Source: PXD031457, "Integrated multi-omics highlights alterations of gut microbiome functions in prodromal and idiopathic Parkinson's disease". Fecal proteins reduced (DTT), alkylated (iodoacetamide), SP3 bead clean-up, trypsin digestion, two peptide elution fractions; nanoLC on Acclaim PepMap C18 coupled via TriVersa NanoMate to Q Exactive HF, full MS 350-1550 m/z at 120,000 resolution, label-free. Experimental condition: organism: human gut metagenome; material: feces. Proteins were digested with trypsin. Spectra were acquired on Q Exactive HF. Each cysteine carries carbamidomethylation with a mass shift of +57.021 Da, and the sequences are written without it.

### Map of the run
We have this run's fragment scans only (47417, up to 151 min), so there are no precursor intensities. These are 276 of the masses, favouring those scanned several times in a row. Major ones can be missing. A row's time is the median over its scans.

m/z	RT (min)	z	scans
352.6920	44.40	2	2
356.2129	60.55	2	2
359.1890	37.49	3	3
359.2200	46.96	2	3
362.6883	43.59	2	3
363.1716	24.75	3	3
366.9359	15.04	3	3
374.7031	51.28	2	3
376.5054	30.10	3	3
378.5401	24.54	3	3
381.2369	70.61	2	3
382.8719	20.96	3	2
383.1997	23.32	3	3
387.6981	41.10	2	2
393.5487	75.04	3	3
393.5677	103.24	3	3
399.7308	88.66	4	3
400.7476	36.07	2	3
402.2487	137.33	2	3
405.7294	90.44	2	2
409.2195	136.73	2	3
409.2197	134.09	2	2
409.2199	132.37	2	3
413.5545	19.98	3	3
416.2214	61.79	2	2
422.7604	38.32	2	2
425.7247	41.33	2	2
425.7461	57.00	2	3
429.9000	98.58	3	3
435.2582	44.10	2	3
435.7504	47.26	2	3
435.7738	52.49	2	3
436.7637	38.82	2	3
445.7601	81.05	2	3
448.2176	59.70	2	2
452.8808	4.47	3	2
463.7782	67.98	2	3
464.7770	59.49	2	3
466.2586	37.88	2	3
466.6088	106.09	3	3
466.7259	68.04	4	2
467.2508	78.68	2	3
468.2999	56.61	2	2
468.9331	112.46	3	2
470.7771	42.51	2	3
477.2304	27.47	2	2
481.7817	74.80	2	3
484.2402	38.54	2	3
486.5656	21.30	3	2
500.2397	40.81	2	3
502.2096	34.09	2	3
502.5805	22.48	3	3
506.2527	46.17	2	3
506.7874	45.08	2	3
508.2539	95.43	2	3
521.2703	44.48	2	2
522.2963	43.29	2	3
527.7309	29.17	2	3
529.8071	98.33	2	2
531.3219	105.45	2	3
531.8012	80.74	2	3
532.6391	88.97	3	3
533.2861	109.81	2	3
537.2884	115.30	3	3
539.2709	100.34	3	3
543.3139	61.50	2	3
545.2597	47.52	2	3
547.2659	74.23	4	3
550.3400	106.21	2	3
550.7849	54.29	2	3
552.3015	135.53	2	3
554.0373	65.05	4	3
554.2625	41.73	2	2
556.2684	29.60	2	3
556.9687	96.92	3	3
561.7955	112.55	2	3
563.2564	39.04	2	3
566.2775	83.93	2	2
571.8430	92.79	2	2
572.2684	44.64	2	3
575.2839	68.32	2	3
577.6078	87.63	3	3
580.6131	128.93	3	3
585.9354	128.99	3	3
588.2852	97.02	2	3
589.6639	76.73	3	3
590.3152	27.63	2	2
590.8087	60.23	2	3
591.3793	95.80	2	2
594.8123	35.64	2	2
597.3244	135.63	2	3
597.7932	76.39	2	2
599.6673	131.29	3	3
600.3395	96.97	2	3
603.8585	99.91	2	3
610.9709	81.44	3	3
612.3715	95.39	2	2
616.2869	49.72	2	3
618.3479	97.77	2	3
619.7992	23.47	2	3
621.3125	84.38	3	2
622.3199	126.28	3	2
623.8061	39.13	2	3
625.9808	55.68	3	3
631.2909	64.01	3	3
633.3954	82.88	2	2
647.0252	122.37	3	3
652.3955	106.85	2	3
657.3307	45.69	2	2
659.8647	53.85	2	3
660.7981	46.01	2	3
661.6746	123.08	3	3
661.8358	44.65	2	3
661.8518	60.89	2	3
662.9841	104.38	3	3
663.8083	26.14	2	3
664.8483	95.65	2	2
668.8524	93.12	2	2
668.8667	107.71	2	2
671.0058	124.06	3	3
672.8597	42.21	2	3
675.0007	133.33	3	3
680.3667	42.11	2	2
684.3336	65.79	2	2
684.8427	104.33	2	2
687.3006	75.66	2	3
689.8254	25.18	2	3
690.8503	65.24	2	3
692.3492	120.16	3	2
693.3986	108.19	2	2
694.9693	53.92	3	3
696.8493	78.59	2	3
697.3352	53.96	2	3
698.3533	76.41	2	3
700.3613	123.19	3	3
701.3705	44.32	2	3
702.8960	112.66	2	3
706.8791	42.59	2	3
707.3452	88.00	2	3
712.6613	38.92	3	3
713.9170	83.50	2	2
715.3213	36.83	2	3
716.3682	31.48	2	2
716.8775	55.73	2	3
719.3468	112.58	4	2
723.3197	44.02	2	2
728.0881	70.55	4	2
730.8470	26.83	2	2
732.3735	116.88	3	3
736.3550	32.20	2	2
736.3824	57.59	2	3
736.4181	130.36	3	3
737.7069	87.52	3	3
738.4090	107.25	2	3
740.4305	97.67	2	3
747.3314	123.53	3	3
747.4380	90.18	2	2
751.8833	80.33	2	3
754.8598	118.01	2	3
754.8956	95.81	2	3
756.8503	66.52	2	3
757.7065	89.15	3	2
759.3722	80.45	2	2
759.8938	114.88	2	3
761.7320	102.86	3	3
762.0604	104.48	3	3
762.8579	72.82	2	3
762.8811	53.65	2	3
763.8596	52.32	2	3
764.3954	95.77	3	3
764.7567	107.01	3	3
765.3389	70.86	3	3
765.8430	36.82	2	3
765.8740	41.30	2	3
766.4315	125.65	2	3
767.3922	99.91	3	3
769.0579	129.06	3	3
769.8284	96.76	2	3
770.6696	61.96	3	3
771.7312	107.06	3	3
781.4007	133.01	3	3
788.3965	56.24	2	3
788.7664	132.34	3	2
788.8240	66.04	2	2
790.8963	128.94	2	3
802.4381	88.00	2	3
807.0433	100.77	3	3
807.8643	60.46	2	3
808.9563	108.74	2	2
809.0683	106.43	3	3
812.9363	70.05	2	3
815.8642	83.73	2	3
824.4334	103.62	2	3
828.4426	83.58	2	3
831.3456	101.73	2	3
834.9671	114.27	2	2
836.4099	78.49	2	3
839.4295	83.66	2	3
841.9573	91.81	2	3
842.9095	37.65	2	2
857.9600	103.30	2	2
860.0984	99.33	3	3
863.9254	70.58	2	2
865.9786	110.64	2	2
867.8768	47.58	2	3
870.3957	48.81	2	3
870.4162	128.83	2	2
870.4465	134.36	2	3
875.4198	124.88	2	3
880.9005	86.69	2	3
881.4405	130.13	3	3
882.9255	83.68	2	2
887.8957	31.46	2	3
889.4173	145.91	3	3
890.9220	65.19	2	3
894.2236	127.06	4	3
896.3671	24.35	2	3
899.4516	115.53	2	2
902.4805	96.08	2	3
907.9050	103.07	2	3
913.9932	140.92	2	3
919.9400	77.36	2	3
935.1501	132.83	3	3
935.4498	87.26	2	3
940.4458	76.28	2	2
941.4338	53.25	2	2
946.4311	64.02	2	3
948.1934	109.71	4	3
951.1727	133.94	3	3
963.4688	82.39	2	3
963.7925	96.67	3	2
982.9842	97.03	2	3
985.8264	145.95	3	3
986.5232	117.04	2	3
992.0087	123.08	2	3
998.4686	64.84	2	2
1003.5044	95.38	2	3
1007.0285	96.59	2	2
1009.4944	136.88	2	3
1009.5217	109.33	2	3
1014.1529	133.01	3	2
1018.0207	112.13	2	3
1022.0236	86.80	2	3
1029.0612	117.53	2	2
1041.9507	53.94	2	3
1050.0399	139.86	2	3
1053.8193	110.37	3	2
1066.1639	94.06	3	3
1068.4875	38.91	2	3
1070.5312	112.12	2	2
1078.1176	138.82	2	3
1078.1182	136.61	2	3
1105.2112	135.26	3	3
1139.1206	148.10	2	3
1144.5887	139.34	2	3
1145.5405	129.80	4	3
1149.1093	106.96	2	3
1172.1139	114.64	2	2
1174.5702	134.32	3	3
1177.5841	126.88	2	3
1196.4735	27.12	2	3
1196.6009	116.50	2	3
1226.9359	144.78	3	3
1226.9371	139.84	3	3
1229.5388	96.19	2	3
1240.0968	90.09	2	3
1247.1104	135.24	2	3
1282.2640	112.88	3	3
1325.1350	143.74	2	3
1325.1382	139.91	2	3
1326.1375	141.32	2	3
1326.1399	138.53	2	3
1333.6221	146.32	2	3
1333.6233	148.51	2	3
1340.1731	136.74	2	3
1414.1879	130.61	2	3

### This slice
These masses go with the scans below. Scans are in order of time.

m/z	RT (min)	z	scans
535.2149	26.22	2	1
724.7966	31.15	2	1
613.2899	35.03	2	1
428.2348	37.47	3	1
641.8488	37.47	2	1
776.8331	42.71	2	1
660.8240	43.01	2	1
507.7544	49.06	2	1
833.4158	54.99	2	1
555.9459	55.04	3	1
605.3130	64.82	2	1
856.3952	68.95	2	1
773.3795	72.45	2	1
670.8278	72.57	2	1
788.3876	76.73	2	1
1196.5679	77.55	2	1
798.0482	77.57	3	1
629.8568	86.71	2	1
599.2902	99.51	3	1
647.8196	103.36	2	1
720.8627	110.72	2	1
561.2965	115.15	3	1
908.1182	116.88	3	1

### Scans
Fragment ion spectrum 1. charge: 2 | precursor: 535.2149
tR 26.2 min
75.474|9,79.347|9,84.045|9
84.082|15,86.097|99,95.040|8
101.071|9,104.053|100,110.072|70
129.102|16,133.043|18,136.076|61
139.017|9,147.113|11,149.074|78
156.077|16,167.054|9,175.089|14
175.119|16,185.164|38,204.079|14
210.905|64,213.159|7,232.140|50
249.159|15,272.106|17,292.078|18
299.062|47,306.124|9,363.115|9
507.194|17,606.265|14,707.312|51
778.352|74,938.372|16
Rank 1: MCATVCDGR
P(correct): 0.99
Fragment ions: 175.12 [y1] | 232.14 [y2] | 507.19 [y4] | 606.27 [y5] | 707.31 [y6] | 778.35 [y7] | 938.37 [y8] | 292.08 [b2] | 363.12 [b3] | 104.05 [imm(M)] | 133.04 [imm(C(cam))]

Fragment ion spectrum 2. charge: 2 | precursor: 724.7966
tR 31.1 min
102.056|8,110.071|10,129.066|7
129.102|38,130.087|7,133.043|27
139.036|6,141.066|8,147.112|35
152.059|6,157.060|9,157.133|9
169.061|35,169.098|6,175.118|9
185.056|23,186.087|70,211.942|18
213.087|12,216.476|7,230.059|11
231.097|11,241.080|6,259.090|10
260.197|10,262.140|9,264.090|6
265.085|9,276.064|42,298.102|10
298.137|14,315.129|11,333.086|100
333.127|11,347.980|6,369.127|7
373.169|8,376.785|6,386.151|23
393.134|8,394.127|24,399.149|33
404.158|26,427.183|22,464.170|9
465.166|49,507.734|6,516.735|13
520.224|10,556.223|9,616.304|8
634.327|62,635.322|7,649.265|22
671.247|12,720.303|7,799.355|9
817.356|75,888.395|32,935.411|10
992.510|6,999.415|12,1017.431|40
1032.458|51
Rank 1: CDGVEAPAEEEDK
P(correct): 0.99
Fragment ions: 147.11 [y1] | 262.14 [y2] | 520.22 [y4] | 649.27 [y5] | 720.30 [y6] | 817.36 [y7] | 888.40 [y8] | 1017.43 [y9] | 276.06 [b2] | 333.09 [b3] | 129.10 [y1-H2O] | 130.09 [y1-NH3] | 373.17 [y3-H2O] | 133.04 [a1] | 298.14 [EAP internal] | 427.18 [PAEE internal] | 556.22 [PAEEE internal] | 671.25 [PAEEED internal] | 102.06 [imm(E)]

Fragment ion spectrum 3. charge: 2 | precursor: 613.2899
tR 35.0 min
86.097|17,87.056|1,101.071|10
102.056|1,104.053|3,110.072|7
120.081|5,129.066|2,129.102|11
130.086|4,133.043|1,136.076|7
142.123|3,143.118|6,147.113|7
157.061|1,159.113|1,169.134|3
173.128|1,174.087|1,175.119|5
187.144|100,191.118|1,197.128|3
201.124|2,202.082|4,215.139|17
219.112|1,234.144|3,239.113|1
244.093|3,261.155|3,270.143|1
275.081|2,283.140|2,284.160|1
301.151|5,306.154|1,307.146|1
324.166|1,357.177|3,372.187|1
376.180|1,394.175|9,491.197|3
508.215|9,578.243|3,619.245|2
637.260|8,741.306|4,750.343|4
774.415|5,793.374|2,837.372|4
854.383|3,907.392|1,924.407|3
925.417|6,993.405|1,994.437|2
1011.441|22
Rank 1: TISSSLENCSK
P(correct): 0.99
Fragment ions: 147.11 [y1] | 234.14 [y2] | 394.18 [y3] | 508.22 [y4] | 637.26 [y5] | 750.34 [y6] | 837.37 [y7] | 924.41 [y8] | 1011.44 [y9] | 215.14 [b2] | 129.10 [y1-H2O] | 130.09 [y1-NH3] | 619.25 [y5-H2O] | 197.13 [b2-H2O] | 284.16 [b3-H2O] | 187.14 [a2] | 173.13 [IS-CO internal] | 201.12 [IS internal] | 244.09 [EN internal] | 275.08 [NC internal] | 357.18 [LEN internal] | 86.10 [imm(L/I)] | 87.06 [imm(N)] | 102.06 [imm(E)] | 133.04 [imm(C(cam))]

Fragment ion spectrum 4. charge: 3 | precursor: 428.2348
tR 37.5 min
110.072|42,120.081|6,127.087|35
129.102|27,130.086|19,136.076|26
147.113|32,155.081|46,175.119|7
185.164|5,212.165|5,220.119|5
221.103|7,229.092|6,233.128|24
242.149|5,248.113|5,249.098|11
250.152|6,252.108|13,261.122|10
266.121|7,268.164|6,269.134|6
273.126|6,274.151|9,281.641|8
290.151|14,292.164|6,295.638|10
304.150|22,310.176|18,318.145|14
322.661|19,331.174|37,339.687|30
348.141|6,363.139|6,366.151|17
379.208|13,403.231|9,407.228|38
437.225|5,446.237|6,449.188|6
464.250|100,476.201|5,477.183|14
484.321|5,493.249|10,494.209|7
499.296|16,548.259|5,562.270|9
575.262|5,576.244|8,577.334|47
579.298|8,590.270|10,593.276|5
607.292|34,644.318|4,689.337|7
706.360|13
Rank 1: IQHNNVIGPYK
P(correct): 0.99
Fragment ions: 147.11 [y1] | 310.18 [y2] | 407.23 [y3] | 464.25 [y4] | 577.33 [y5] | 242.15 [b2] | 379.21 [b3] | 493.25 [b4] | 607.29 [b5] | 304.15 [b5(2+)] | 706.36 [b6] | 129.10 [y1-H2O] | 130.09 [y1-NH3] | 292.16 [y2-H2O] | 446.24 [y4-H2O] | 590.27 [b5-NH3] | 295.64 [b5-NH3(2+)] | 689.34 [b6-NH3] | 579.30 [a5] | 127.09 [GP-CO internal] | 155.08 [GP internal] | 229.09 [NN internal] | 233.13 [PY-CO internal] | 252.11 [HN internal] | 261.12 [PY internal] | 268.16 [IGP internal] | 318.15 [GPY internal] | 366.15 [HNN internal] | 494.21 [QHNN internal] | 110.07 [imm(H)] | 136.08 [imm(Y)]

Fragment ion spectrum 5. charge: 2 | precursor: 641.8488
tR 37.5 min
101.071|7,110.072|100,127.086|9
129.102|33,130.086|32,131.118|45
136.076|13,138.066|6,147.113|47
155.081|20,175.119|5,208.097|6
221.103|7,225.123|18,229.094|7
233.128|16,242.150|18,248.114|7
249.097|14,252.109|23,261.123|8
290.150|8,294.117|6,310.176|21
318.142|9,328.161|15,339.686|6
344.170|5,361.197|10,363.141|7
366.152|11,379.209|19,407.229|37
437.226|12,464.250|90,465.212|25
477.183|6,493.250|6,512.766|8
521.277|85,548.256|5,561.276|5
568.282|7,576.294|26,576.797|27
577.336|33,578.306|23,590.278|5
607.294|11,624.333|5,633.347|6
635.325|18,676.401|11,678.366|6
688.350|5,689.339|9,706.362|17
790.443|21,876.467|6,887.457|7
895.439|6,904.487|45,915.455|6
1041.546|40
The same neutral mass as scan 4, at another charge and at about the same time. Recurring here: that scan's b4, b5, b6, y1, y2, y3, y4 and y5.
Rank 1: IQHNNVIGPYK
P(correct): 0.99
Fragment ions: 147.11 [y1] | 310.18 [y2] | 407.23 [y3] | 464.25 [y4] | 577.34 [y5] | 676.40 [y6] | 790.44 [y7] | 904.49 [y8] | 1041.55 [y9] | 521.28 [y9(2+)] | 242.15 [b2] | 379.21 [b3] | 493.25 [b4] | 607.29 [b5] | 706.36 [b6] | 876.47 [b8] | 129.10 [y1-H2O] | 130.09 [y1-NH3] | 887.46 [y8-NH3] | 512.77 [y9-NH3(2+)] | 576.80 [y10-NH3(2+)] | 225.12 [b2-NH3] | 361.20 [b3-H2O] | 688.35 [b6-H2O] | 689.34 [b6-NH3] | 678.37 [a6] | 127.09 [GP-CO internal] | 155.08 [GP internal] | 229.09 [NN internal] | 233.13 [PY-CO internal] | 252.11 [HN internal] | 261.12 [PY internal] | 318.14 [GPY internal] | 328.16 [NNV internal] | 366.15 [HNN internal] | 101.07 [imm(Q)] | 110.07 [imm(H)] | 136.08 [imm(Y)]

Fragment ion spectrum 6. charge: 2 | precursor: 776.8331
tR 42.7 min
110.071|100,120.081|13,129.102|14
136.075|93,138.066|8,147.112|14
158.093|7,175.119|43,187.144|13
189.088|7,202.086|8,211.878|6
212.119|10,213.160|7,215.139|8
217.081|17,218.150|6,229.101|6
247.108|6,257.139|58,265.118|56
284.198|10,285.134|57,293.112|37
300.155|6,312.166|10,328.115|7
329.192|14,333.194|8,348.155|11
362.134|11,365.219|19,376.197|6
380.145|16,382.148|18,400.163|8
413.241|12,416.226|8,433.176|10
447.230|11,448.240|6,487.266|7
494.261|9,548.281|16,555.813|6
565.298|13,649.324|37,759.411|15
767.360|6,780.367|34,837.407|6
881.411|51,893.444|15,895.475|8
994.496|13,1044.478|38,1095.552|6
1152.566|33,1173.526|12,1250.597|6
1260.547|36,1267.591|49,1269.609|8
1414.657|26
Rank 1: YESEYTMTTANSR
P(correct): 0.99
Fragment ions: 175.12 [y1] | 376.20 [y3] | 447.23 [y4] | 548.28 [y5] | 649.32 [y6] | 780.37 [y7] | 881.41 [y8] | 1044.48 [y9] | 1173.53 [y10] | 1260.55 [y11] | 293.11 [b2] | 380.15 [b3] | 158.09 [y1-NH3] | 362.13 [b3-H2O] | 265.12 [a2] | 189.09 [ES-CO internal] | 217.08 [ES internal] | 136.08 [imm(Y)]
Probably mixed in: HFDGTTGSVYASPGR (2+, m/z 776.36): 285.13 [b2] | 329.19 [y3] | 400.16 [b3] | 416.23 [y4] | 893.44 [y9] | 994.50 [y10] | 1152.57 [y12] | 1267.59 [y13] | 1414.66 [y14]

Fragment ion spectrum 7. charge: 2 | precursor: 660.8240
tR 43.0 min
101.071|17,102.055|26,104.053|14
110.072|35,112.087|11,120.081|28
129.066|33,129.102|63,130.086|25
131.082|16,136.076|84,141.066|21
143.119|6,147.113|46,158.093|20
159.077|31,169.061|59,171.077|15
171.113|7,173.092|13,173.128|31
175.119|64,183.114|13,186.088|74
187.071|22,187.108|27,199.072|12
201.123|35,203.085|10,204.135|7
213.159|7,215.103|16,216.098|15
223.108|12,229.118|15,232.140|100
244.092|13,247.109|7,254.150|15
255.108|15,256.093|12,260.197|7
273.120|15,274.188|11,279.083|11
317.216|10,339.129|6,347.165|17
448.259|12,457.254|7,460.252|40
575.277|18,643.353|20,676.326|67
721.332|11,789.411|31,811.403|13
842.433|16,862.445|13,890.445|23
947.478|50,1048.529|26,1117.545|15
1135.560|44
Rank 1: GQSTGTITDIDGR
P(correct): 0.99
Fragment ions: 175.12 [y1] | 232.14 [y2] | 347.17 [y3] | 460.25 [y4] | 575.28 [y5] | 676.33 [y6] | 789.41 [y7] | 947.48 [y9] | 1048.53 [y10] | 1135.56 [y11] | 186.09 [b2] | 273.12 [b3] | 1117.55 [y11-H2O] | 169.06 [b2-NH3] | 255.11 [b3-H2O] | 256.09 [b3-NH3] | 158.09 [a2] | 131.08 [TG-CO internal] | 141.07 [TG-H2O internal] | 159.08 [TG internal] | 201.12 [DI-CO internal] | 216.10 [QS internal] | 229.12 [DI internal] | 101.07 [imm(Q)] | 112.09 [imm(R-NH3)]

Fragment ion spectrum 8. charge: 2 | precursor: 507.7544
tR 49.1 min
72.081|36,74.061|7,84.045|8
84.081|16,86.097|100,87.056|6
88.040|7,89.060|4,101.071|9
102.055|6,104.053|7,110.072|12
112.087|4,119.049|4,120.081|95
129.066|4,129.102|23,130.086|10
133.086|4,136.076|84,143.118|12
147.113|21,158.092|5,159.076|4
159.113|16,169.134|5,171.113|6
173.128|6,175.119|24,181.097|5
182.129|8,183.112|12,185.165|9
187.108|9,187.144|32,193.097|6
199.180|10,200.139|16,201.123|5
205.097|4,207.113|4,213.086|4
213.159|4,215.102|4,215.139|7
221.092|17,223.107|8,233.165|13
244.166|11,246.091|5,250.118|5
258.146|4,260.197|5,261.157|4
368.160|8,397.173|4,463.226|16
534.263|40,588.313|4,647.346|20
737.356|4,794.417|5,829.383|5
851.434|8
Rank 1: YGFLASSNR
P(correct): 0.99
Fragment ions: 175.12 [y1] | 463.23 [y4] | 534.26 [y5] | 647.35 [y6] | 794.42 [y7] | 851.43 [y8] | 221.09 [b2] | 368.16 [b3] | 158.09 [y1-NH3] | 193.10 [a2] | 159.08 [AS internal] | 205.10 [GF internal] | 233.17 [FL-CO internal] | 261.16 [FL internal] | 86.10 [imm(L/I)] | 87.06 [imm(N)] | 112.09 [imm(R-NH3)] | 120.08 [imm(F)] | 136.08 [imm(Y)]

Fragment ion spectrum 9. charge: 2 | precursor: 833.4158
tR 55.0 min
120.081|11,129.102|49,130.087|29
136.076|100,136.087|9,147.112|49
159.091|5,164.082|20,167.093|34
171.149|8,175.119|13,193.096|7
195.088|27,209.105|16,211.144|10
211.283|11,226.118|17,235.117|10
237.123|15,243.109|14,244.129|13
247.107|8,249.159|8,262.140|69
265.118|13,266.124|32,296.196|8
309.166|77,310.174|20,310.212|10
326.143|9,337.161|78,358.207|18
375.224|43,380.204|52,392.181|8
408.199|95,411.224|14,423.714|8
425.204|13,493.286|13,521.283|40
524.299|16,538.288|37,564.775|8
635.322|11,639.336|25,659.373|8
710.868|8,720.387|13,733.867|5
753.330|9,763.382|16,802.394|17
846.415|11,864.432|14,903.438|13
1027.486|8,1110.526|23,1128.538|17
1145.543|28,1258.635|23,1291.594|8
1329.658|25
Rank 1: AAGHAINQTYTYLDK
P(correct): 0.99
Fragment ions: 147.11 [y1] | 262.14 [y2] | 375.22 [y3] | 538.29 [y4] | 639.34 [y5] | 802.39 [y6] | 903.44 [y7] | 1145.54 [y9] | 1258.64 [y10] | 1329.66 [y11] | 733.87 [y12(2+)] | 337.16 [b4] | 408.20 [b5] | 521.28 [b6] | 635.32 [b7] | 763.38 [b8] | 864.43 [b9] | 1027.49 [b10] | 1128.54 [b11] | 564.78 [b11(2+)] | 1291.59 [b12] | 129.10 [y1-H2O] | 130.09 [y1-NH3] | 244.13 [y2-H2O] | 309.17 [b7-H2O(2+)] | 846.42 [b9-H2O] | 423.71 [b9-H2O(2+)] | 1110.53 [b11-H2O] | 380.20 [a5] | 493.29 [a6] | 167.09 [GH-CO internal] | 195.09 [GH internal] | 209.11 [HA internal] | 237.12 [TY-CO internal] | 243.11 [NQ internal] | 247.11 [TY-H2O internal] | 265.12 [TY internal] | 266.12 [AGH internal] | 392.18 [YLD internal] | 136.08 [imm(Y)]

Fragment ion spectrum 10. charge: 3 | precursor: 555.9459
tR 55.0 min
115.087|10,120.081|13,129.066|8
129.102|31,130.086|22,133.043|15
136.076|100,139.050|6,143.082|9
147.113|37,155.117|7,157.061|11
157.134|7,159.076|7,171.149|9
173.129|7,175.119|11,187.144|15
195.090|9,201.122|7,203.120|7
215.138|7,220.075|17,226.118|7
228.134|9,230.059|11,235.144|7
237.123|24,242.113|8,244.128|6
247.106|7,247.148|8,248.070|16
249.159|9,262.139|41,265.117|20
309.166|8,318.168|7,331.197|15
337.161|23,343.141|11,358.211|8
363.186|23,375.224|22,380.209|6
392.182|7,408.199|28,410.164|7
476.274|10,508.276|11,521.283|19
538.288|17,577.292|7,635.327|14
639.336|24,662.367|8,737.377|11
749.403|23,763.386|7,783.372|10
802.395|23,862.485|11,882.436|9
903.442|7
The same neutral mass as scan 9, at another charge and at about the same time. Shared peaks include that scan's b8, y1, y2, y3, y4, y5, y6 and y7.
Rank 1: AAGHAINQTYTYLDK
P(correct): 0.99
Fragment ions: 147.11 [y1] | 262.14 [y2] | 375.22 [y3] | 538.29 [y4] | 639.34 [y5] | 802.40 [y6] | 903.44 [y7] | 143.08 [b2] | 337.16 [b4] | 408.20 [b5] | 521.28 [b6] | 635.33 [b7] | 318.17 [b7(2+)] | 763.39 [b8] | 129.10 [y1-H2O] | 130.09 [y1-NH3] | 244.13 [y2-H2O] | 115.09 [a2] | 309.17 [a4] | 129.07 [AG internal] | 228.13 [IN internal] | 237.12 [TY-CO internal] | 247.11 [TY-H2O internal] | 265.12 [TY internal] | 392.18 [YLD internal] | 136.08 [imm(Y)]

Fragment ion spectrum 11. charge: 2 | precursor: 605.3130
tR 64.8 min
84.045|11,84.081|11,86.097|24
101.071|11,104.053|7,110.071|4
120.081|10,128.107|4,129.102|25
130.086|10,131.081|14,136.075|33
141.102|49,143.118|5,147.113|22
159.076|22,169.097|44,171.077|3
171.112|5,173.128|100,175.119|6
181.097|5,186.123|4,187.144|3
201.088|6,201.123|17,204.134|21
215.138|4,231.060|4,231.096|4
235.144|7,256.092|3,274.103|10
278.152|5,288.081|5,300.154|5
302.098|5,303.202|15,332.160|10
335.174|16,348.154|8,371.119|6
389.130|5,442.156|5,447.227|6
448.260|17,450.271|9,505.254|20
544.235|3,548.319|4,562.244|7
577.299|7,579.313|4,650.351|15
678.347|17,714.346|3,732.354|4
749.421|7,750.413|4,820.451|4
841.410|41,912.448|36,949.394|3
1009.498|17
Rank 1: unidentified

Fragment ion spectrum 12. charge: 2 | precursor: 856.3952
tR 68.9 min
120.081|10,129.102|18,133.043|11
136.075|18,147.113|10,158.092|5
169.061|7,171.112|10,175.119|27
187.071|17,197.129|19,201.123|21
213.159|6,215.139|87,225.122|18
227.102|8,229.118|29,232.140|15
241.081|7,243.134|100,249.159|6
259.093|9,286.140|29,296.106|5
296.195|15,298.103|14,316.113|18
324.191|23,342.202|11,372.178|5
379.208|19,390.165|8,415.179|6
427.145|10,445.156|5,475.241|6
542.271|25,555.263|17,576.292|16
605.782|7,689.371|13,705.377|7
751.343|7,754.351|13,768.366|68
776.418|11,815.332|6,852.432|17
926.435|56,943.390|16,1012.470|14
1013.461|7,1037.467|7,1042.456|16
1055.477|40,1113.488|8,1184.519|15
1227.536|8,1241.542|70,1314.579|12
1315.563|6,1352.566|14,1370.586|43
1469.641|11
Rank 1: ELVT(fo)GEEASPEYFGR
P(correct): 0.90
Fragment ions: 175.12 [y1] | 232.14 [y2] | 379.21 [y3] | 542.27 [y4] | 768.37 [y6] | 926.44 [y8] | 1055.48 [y9] | 1184.52 [y10] | 1241.54 [y11] | 1370.59 [y12] | 1469.64 [y13] | 243.13 [b2] | 342.20 [b3] | 158.09 [y1-NH3] | 751.34 [y6-NH3] | 1037.47 [y9-H2O] | 1352.57 [y12-H2O] | 225.12 [b2-H2O] | 324.19 [b3-H2O] | 1315.56 [b12-H2O] | 215.14 [a2] | 169.06 [T(fo)G-H2O internal] | 187.07 [T(fo)G internal] | 201.12 [VT(fo)-CO internal] | 213.16 [LV internal] | 227.10 [PE internal] | 229.12 [VT(fo) internal] | 241.08 [EE-H2O internal] | 259.09 [EE internal] | 286.14 [VT(fo)G internal] | 298.10 [T(fo)GE-H2O internal] | 316.11 [T(fo)GE internal] | 390.17 [PEY internal] | 415.18 [VT(fo)GE internal] | 445.16 [T(fo)GEE internal] | 120.08 [imm(F)] | 136.08 [imm(Y)]

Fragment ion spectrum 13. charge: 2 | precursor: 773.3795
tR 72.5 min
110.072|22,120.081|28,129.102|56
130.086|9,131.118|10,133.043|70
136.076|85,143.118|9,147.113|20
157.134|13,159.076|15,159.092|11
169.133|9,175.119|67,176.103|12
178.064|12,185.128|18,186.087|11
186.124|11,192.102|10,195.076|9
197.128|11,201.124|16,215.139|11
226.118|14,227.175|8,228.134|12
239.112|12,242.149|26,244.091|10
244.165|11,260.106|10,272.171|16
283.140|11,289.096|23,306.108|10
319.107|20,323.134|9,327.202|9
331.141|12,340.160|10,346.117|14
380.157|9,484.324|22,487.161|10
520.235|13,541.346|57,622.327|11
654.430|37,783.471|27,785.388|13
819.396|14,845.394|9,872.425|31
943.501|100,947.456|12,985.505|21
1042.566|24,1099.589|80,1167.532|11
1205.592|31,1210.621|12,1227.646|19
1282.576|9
Rank 1: TGCQGVCELGPLVR
P(correct): 0.99
Fragment ions: 175.12 [y1] | 484.32 [y4] | 541.35 [y5] | 654.43 [y6] | 783.47 [y7] | 943.50 [y8] | 1042.57 [y9] | 1099.59 [y10] | 1227.65 [y11] | 159.08 [b2] | 319.11 [b3] | 1210.62 [y11-NH3] | 487.16 [b5-NH3] | 346.12 [GCQ internal] | 133.04 [imm(C(cam))]

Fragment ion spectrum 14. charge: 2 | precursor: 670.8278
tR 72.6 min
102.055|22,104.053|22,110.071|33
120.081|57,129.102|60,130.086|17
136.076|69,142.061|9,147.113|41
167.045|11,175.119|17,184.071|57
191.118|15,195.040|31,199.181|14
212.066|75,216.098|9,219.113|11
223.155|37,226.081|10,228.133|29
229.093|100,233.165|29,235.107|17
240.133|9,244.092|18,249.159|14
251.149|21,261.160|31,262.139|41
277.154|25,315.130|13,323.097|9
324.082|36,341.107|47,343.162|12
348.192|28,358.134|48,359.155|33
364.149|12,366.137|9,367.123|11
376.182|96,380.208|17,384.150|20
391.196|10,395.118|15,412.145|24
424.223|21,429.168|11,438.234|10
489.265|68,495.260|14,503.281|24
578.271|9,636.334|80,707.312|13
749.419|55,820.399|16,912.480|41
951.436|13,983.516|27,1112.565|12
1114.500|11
Rank 1: NNEAYLFINDK
P(correct): 0.99
Fragment ions: 147.11 [y1] | 262.14 [y2] | 376.18 [y3] | 489.27 [y4] | 636.33 [y5] | 749.42 [y6] | 912.48 [y7] | 983.52 [y8] | 1112.57 [y9] | 229.09 [b2] | 358.13 [b3] | 429.17 [b4] | 129.10 [y1-H2O] | 130.09 [y1-NH3] | 359.16 [y3-NH3] | 212.07 [b2-NH3] | 341.11 [b3-NH3] | 412.15 [b4-NH3] | 216.10 [NE-CO internal] | 226.08 [NE-H2O internal] | 228.13 [IN internal] | 233.17 [LF-CO internal] | 235.11 [AY internal] | 244.09 [NE internal] | 249.16 [YL-CO internal] | 261.16 [LF internal] | 277.15 [YL internal] | 315.13 [NEA internal] | 343.16 [IND internal] | 348.19 [AYL internal] | 364.15 [EAY internal] | 424.22 [YLF internal] | 495.26 [AYLF internal] | 102.06 [imm(E)] | 120.08 [imm(F)] | 136.08 [imm(Y)]

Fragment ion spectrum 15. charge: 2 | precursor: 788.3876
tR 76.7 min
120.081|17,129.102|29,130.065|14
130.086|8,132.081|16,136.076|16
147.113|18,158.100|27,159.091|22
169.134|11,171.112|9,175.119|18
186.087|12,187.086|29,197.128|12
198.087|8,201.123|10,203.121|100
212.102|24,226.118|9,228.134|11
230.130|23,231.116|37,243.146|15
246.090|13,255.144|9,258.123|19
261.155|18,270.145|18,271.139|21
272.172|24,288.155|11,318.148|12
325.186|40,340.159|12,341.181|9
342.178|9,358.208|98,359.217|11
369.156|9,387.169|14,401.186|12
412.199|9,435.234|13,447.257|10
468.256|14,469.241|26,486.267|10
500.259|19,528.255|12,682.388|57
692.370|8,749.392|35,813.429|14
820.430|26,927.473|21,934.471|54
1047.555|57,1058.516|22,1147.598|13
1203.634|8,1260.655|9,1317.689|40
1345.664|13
Rank 1: MVSSLMNMPVQPNK
P(correct): 0.99
Fragment ions: 147.11 [y1] | 261.16 [y2] | 358.21 [y3] | 486.27 [y4] | 682.39 [y6] | 813.43 [y7] | 927.47 [y8] | 1058.52 [y9] | 1345.66 [y12] | 231.12 [b2] | 318.15 [b3] | 129.10 [y1-H2O] | 130.09 [y1-NH3] | 243.15 [y2-H2O] | 341.18 [y3-NH3] | 468.26 [y4-H2O] | 469.24 [y4-NH3] | 387.17 [b4-H2O] | 203.12 [a2] | 270.15 [SSL-H2O internal] | 288.16 [SSL internal] | 325.19 [PVQ internal] | 340.16 [QPN internal]
Probably mixed in: AWGGGVINAGGTVYPR (2+, m/z 787.91): 175.12 [y1] | 258.12 [b2] | 272.17 [y2] | 435.23 [y3] | 528.26 [b6] | 692.37 [y6] | 749.39 [y7] | 820.43 [y8] | 934.47 [y9] | 1047.56 [y10] | 1317.69 [y14]

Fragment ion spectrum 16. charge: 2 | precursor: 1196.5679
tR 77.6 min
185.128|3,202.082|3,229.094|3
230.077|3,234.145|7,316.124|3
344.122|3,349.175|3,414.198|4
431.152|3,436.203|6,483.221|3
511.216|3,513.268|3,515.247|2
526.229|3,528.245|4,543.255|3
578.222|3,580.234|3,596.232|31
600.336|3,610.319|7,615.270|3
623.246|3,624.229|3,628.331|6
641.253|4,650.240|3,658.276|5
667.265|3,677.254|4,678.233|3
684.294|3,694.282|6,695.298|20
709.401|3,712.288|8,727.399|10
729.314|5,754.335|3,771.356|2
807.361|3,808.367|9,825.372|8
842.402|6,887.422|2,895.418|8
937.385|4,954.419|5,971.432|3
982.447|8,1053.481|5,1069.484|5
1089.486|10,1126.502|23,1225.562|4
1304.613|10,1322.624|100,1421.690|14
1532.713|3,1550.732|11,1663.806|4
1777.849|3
Rank 1: ALDNNSNIEVPVGSSSLVCSDSK
P(correct): 0.99
Fragment ions: 234.15 [y2] | 349.18 [y3] | 436.20 [y4] | 596.23 [y5] | 695.30 [y6] | 895.42 [y8] | 982.45 [y9] | 1069.48 [y10] | 1126.50 [y11] | 1225.56 [y12] | 1322.62 [y13] | 1421.69 [y14] | 1550.73 [y15] | 1663.81 [y16] | 1777.85 [y17] | 185.13 [b2] | 414.20 [b4] | 528.25 [b5] | 615.27 [b6] | 729.31 [b7] | 842.40 [b8] | 971.43 [b9] | 578.22 [y5-H2O] | 1304.61 [y13-H2O] | 1532.71 [y15-H2O] | 511.22 [b5-NH3] | 712.29 [b7-NH3] | 825.37 [b8-NH3] | 954.42 [b9-NH3] | 1053.48 [b10-NH3] | 202.08 [NS internal] | 229.09 [NN internal] | 230.08 [DN internal] | 316.12 [NNS internal] | 344.12 [DNN internal] | 431.15 [DNNS internal] | 515.25 [PVGSSS internal]

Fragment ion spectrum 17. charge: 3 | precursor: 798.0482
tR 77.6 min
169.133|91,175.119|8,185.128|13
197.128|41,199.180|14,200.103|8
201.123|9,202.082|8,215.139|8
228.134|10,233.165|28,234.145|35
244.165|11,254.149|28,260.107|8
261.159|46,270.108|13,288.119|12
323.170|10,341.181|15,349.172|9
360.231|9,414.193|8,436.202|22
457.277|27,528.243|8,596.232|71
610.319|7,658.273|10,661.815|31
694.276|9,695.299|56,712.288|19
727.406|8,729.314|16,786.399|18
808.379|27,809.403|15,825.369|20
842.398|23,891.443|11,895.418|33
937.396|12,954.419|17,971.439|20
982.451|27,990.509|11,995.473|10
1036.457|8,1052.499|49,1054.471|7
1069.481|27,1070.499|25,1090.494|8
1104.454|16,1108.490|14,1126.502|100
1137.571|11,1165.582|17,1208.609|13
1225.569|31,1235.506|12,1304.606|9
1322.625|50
Same neutral mass as scan 16, at another charge and at about the same time. Shared peaks include scan 16's y5, y6, y8, y9, y10, y11, y12 and y13.
Rank 1: ALDNNSNIEVPVGSSSLVCSDSK
P(correct): 0.99
Fragment ions: 234.15 [y2] | 349.17 [y3] | 436.20 [y4] | 596.23 [y5] | 695.30 [y6] | 808.38 [y7] | 895.42 [y8] | 982.45 [y9] | 1069.48 [y10] | 1126.50 [y11] | 1225.57 [y12] | 1322.63 [y13] | 661.82 [y13(2+)] | 185.13 [b2] | 414.19 [b4] | 528.24 [b5] | 729.31 [b7] | 842.40 [b8] | 971.44 [b9] | 1070.50 [b10] | 1108.49 [y11-H2O] | 1304.61 [y13-H2O] | 712.29 [b7-NH3] | 825.37 [b8-NH3] | 954.42 [b9-NH3] | 1052.50 [b10-H2O] | 169.13 [VP-CO internal] | 197.13 [VP internal] | 201.12 [SL internal] | 202.08 [NS internal] | 228.13 [NI internal] | 254.15 [PVG internal] | 260.11 [VC internal] | 341.18 [PVGS internal]

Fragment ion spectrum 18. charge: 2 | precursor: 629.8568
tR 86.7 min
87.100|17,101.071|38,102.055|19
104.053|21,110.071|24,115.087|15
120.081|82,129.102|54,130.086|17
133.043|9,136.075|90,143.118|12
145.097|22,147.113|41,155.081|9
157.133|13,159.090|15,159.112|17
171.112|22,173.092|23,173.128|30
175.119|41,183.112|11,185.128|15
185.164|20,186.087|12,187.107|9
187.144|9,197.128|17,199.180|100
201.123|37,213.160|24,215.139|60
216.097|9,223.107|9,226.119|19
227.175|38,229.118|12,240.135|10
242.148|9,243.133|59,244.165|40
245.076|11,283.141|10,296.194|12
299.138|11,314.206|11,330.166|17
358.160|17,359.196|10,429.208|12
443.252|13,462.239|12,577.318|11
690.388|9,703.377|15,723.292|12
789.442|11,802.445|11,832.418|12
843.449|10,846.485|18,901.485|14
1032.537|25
Rank 1: ILSLELQSMPK
P(correct): 0.99
Fragment ions: 147.11 [y1] | 244.17 [y2] | 462.24 [y4] | 703.38 [y6] | 832.42 [y7] | 1032.54 [y9] | 227.18 [b2] | 314.21 [b3] | 129.10 [y1-H2O] | 130.09 [y1-NH3] | 296.19 [b3-H2O] | 199.18 [a2] | 330.17 [SLE internal] | 443.25 [LSLE internal] | 101.07 [imm(Q)] | 102.06 [imm(E)] | 104.05 [imm(M)]

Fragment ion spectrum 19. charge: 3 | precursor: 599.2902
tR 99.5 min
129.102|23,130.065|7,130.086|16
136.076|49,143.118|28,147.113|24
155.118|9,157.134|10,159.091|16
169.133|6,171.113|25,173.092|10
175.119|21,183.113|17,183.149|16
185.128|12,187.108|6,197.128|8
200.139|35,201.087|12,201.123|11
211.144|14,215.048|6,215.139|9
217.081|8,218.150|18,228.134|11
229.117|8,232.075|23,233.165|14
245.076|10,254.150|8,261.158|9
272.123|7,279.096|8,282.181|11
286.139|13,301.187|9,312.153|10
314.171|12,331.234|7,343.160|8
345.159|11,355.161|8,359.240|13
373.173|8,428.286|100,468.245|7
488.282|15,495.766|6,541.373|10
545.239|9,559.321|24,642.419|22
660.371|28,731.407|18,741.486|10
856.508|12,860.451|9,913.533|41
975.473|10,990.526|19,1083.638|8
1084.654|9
Rank 1: ACIAEIYDEATAEAIR
P(correct): 0.99
Fragment ions: 175.12 [y1] | 359.24 [y3] | 488.28 [y4] | 559.32 [y5] | 660.37 [y6] | 731.41 [y7] | 860.45 [y8] | 975.47 [y9] | 232.08 [b2] | 345.16 [b3] | 545.24 [b5] | 272.12 [AEA internal] | 314.17 [IAE internal] | 373.17 [EATA internal] | 136.08 [imm(Y)]

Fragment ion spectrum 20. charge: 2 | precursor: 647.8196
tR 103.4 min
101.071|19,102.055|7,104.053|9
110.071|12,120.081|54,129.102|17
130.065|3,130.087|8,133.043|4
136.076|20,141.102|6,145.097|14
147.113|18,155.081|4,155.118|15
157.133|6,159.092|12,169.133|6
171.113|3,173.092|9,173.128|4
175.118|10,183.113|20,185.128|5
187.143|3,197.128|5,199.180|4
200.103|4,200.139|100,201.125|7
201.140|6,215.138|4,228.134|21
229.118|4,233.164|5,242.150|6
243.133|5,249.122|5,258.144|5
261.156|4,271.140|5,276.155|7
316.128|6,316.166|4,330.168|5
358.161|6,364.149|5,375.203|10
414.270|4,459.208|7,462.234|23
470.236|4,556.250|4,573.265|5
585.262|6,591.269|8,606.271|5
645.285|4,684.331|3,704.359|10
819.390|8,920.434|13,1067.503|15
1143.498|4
Rank 1: NLFTDLEWEK
P(correct): 0.99
Fragment ions: 147.11 [y1] | 276.16 [y2] | 462.23 [y3] | 819.39 [y6] | 920.43 [y7] | 1067.50 [y8] | 228.13 [b2] | 375.20 [b3] | 704.36 [b6] | 129.10 [y1-H2O] | 130.09 [y1-NH3] | 258.14 [y2-H2O] | 573.27 [b5-H2O] | 200.14 [a2] | 201.13 [DL-CO internal] | 215.14 [LE-CO internal] | 229.12 [DL internal] | 243.13 [LE internal] | 249.12 [FT internal] | 316.13 [EW internal] | 330.17 [TDL internal] | 358.16 [DLE internal] | 364.15 [FTD internal] | 459.21 [TDLE internal] | 102.06 [imm(E)] | 120.08 [imm(F)] | 159.09 [imm(W)] | 201.14 [a2 M+1]

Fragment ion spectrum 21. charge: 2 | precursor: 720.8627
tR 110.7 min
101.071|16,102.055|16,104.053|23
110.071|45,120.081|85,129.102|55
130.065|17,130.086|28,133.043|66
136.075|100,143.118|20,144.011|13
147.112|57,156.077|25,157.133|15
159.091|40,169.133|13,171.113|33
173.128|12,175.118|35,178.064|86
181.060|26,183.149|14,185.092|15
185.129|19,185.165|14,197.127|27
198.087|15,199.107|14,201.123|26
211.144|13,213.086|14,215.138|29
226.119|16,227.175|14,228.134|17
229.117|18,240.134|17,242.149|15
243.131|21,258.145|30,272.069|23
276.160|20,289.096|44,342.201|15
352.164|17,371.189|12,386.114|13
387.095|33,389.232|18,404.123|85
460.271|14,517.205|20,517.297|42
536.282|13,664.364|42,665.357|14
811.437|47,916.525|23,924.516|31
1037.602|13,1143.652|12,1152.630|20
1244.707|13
Rank 1: CQDLLFFGALEK
P(correct): 0.99
Fragment ions: 147.11 [y1] | 460.27 [y4] | 517.30 [y5] | 664.36 [y6] | 811.44 [y7] | 924.52 [y8] | 1037.60 [y9] | 1152.63 [y10] | 289.10 [b2] | 404.12 [b3] | 517.21 [b4] | 129.10 [y1-H2O] | 130.09 [y1-NH3] | 258.15 [y2-H2O] | 272.07 [b2-NH3] | 386.11 [b3-H2O] | 387.10 [b3-NH3] | 133.04 [a1] | 157.13 [AL-CO internal] | 185.13 [AL internal] | 201.12 [DL-CO internal] | 215.14 [LE-CO internal] | 227.18 [LL internal] | 229.12 [DL internal] | 242.15 [GAL internal] | 243.13 [LE internal] | 342.20 [DLL internal] | 352.16 [FFG internal] | 371.19 [GALE internal] | 101.07 [imm(Q)] | 102.06 [imm(E)] | 120.08 [imm(F)]

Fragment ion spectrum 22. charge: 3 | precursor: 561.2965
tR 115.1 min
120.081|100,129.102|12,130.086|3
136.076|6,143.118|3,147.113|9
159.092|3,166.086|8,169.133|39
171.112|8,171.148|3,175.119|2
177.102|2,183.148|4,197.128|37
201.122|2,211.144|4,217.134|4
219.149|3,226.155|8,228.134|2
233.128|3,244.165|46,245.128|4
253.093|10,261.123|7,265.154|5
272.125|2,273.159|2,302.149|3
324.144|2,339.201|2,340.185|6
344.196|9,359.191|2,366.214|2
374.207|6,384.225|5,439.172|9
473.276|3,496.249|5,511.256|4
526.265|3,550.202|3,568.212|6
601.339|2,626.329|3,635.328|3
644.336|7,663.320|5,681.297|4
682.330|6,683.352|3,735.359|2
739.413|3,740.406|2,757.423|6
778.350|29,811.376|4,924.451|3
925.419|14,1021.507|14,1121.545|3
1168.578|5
Rank 1: LGFPVFPLEWHDPK
P(correct): 0.99
Fragment ions: 147.11 [y1] | 244.17 [y2] | 359.19 [y3] | 496.25 [y4] | 682.33 [y5] | 811.38 [y6] | 924.45 [y7] | 1021.51 [y8] | 511.26 [y8(2+)] | 1168.58 [y9] | 171.11 [b2] | 129.10 [y1-H2O] | 130.09 [y1-NH3] | 226.16 [y2-H2O] | 740.41 [b7-H2O] | 143.12 [a2] | 169.13 [PV-CO internal] | 183.15 [PL-CO internal] | 197.13 [PV internal] | 211.14 [PL internal] | 217.13 [FP-CO internal] | 245.13 [FP internal] | 253.09 [HD internal] | 302.15 [GFP internal] | 324.14 [WH internal] | 340.19 [PLE internal] | 344.20 [FPV internal] | 439.17 [WHD internal] | 526.27 [PLEW internal] | 568.21 [EWHD internal] | 663.32 [PLEWH internal] | 778.35 [PLEWHD internal] | 120.08 [imm(F)] | 159.09 [imm(W)]

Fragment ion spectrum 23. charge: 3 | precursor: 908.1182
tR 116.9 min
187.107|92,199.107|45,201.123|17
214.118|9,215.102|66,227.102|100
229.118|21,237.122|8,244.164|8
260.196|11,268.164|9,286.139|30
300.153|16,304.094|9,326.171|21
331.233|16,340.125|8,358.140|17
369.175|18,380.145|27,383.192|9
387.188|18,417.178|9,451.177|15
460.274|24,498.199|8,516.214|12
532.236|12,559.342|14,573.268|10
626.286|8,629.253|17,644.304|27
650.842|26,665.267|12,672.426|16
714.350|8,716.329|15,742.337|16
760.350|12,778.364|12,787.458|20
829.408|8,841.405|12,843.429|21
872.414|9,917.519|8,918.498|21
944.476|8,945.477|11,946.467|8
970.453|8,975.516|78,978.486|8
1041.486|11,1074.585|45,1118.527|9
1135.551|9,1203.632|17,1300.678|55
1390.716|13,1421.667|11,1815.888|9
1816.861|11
Rank 1: DVATYDLKPEMSAPEVGMDLVEAIK at M+1
P(correct): 0.99
Fragment ions: 260.20 [y2] | 331.23 [y3] | 460.27 [y4] | 559.34 [y5] | 672.43 [y6] | 787.46 [y7] | 918.50 [y8] | 975.52 [y9] | 1074.59 [y10] | 1203.63 [y11] | 1300.68 [y12] | 650.84 [y12(2+)] | 1815.89 [y17] | 215.10 [b2] | 286.14 [b3] | 387.19 [b4] | 665.27 [b6] | 778.36 [b7] | 1421.67 [b13] | 369.18 [b4-H2O] | 532.24 [b5-H2O] | 760.35 [b7-H2O] | 187.11 [a2] | 199.11 [PE-CO internal] | 201.12 [DL-CO internal] | 227.10 [PE internal] | 229.12 [DL internal] | 300.15 [VEA internal] | 304.09 [GMD internal] | 326.17 [PEV internal] | 358.14 [PEM internal] | 380.15 [TYD internal] | 383.19 [PEVG internal] | 417.18 [EVGM internal] | 516.21 [PEMSA internal]

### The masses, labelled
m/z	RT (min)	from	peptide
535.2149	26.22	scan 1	MCATVCDGR
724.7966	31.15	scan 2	CDGVEAPAEEEDK
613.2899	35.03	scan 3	TISSSLENCSK
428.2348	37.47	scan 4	IQHNNVIGPYK
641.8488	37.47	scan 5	IQHNNVIGPYK
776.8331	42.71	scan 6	YESEYTMTTANSR
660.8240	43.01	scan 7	GQSTGTITDIDGR
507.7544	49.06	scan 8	YGFLASSNR
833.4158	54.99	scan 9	AAGHAINQTYTYLDK
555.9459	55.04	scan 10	AAGHAINQTYTYLDK
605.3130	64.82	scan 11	no label
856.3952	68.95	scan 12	ELVT(fo)GEEASPEYFGR
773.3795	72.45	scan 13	TGCQGVCELGPLVR
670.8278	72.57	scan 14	NNEAYLFINDK
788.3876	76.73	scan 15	MVSSLMNMPVQPNK
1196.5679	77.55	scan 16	ALDNNSNIEVPVGSSSLVCSDSK
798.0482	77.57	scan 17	ALDNNSNIEVPVGSSSLVCSDSK
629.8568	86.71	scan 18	ILSLELQSMPK
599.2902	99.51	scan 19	ACIAEIYDEATAEAIR
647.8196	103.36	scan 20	NLFTDLEWEK
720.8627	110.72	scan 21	CQDLLFFGALEK
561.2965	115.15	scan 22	LGFPVFPLEWHDPK
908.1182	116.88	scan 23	DVATYDLKPEMSAPEVGMDLVEAIK at M+1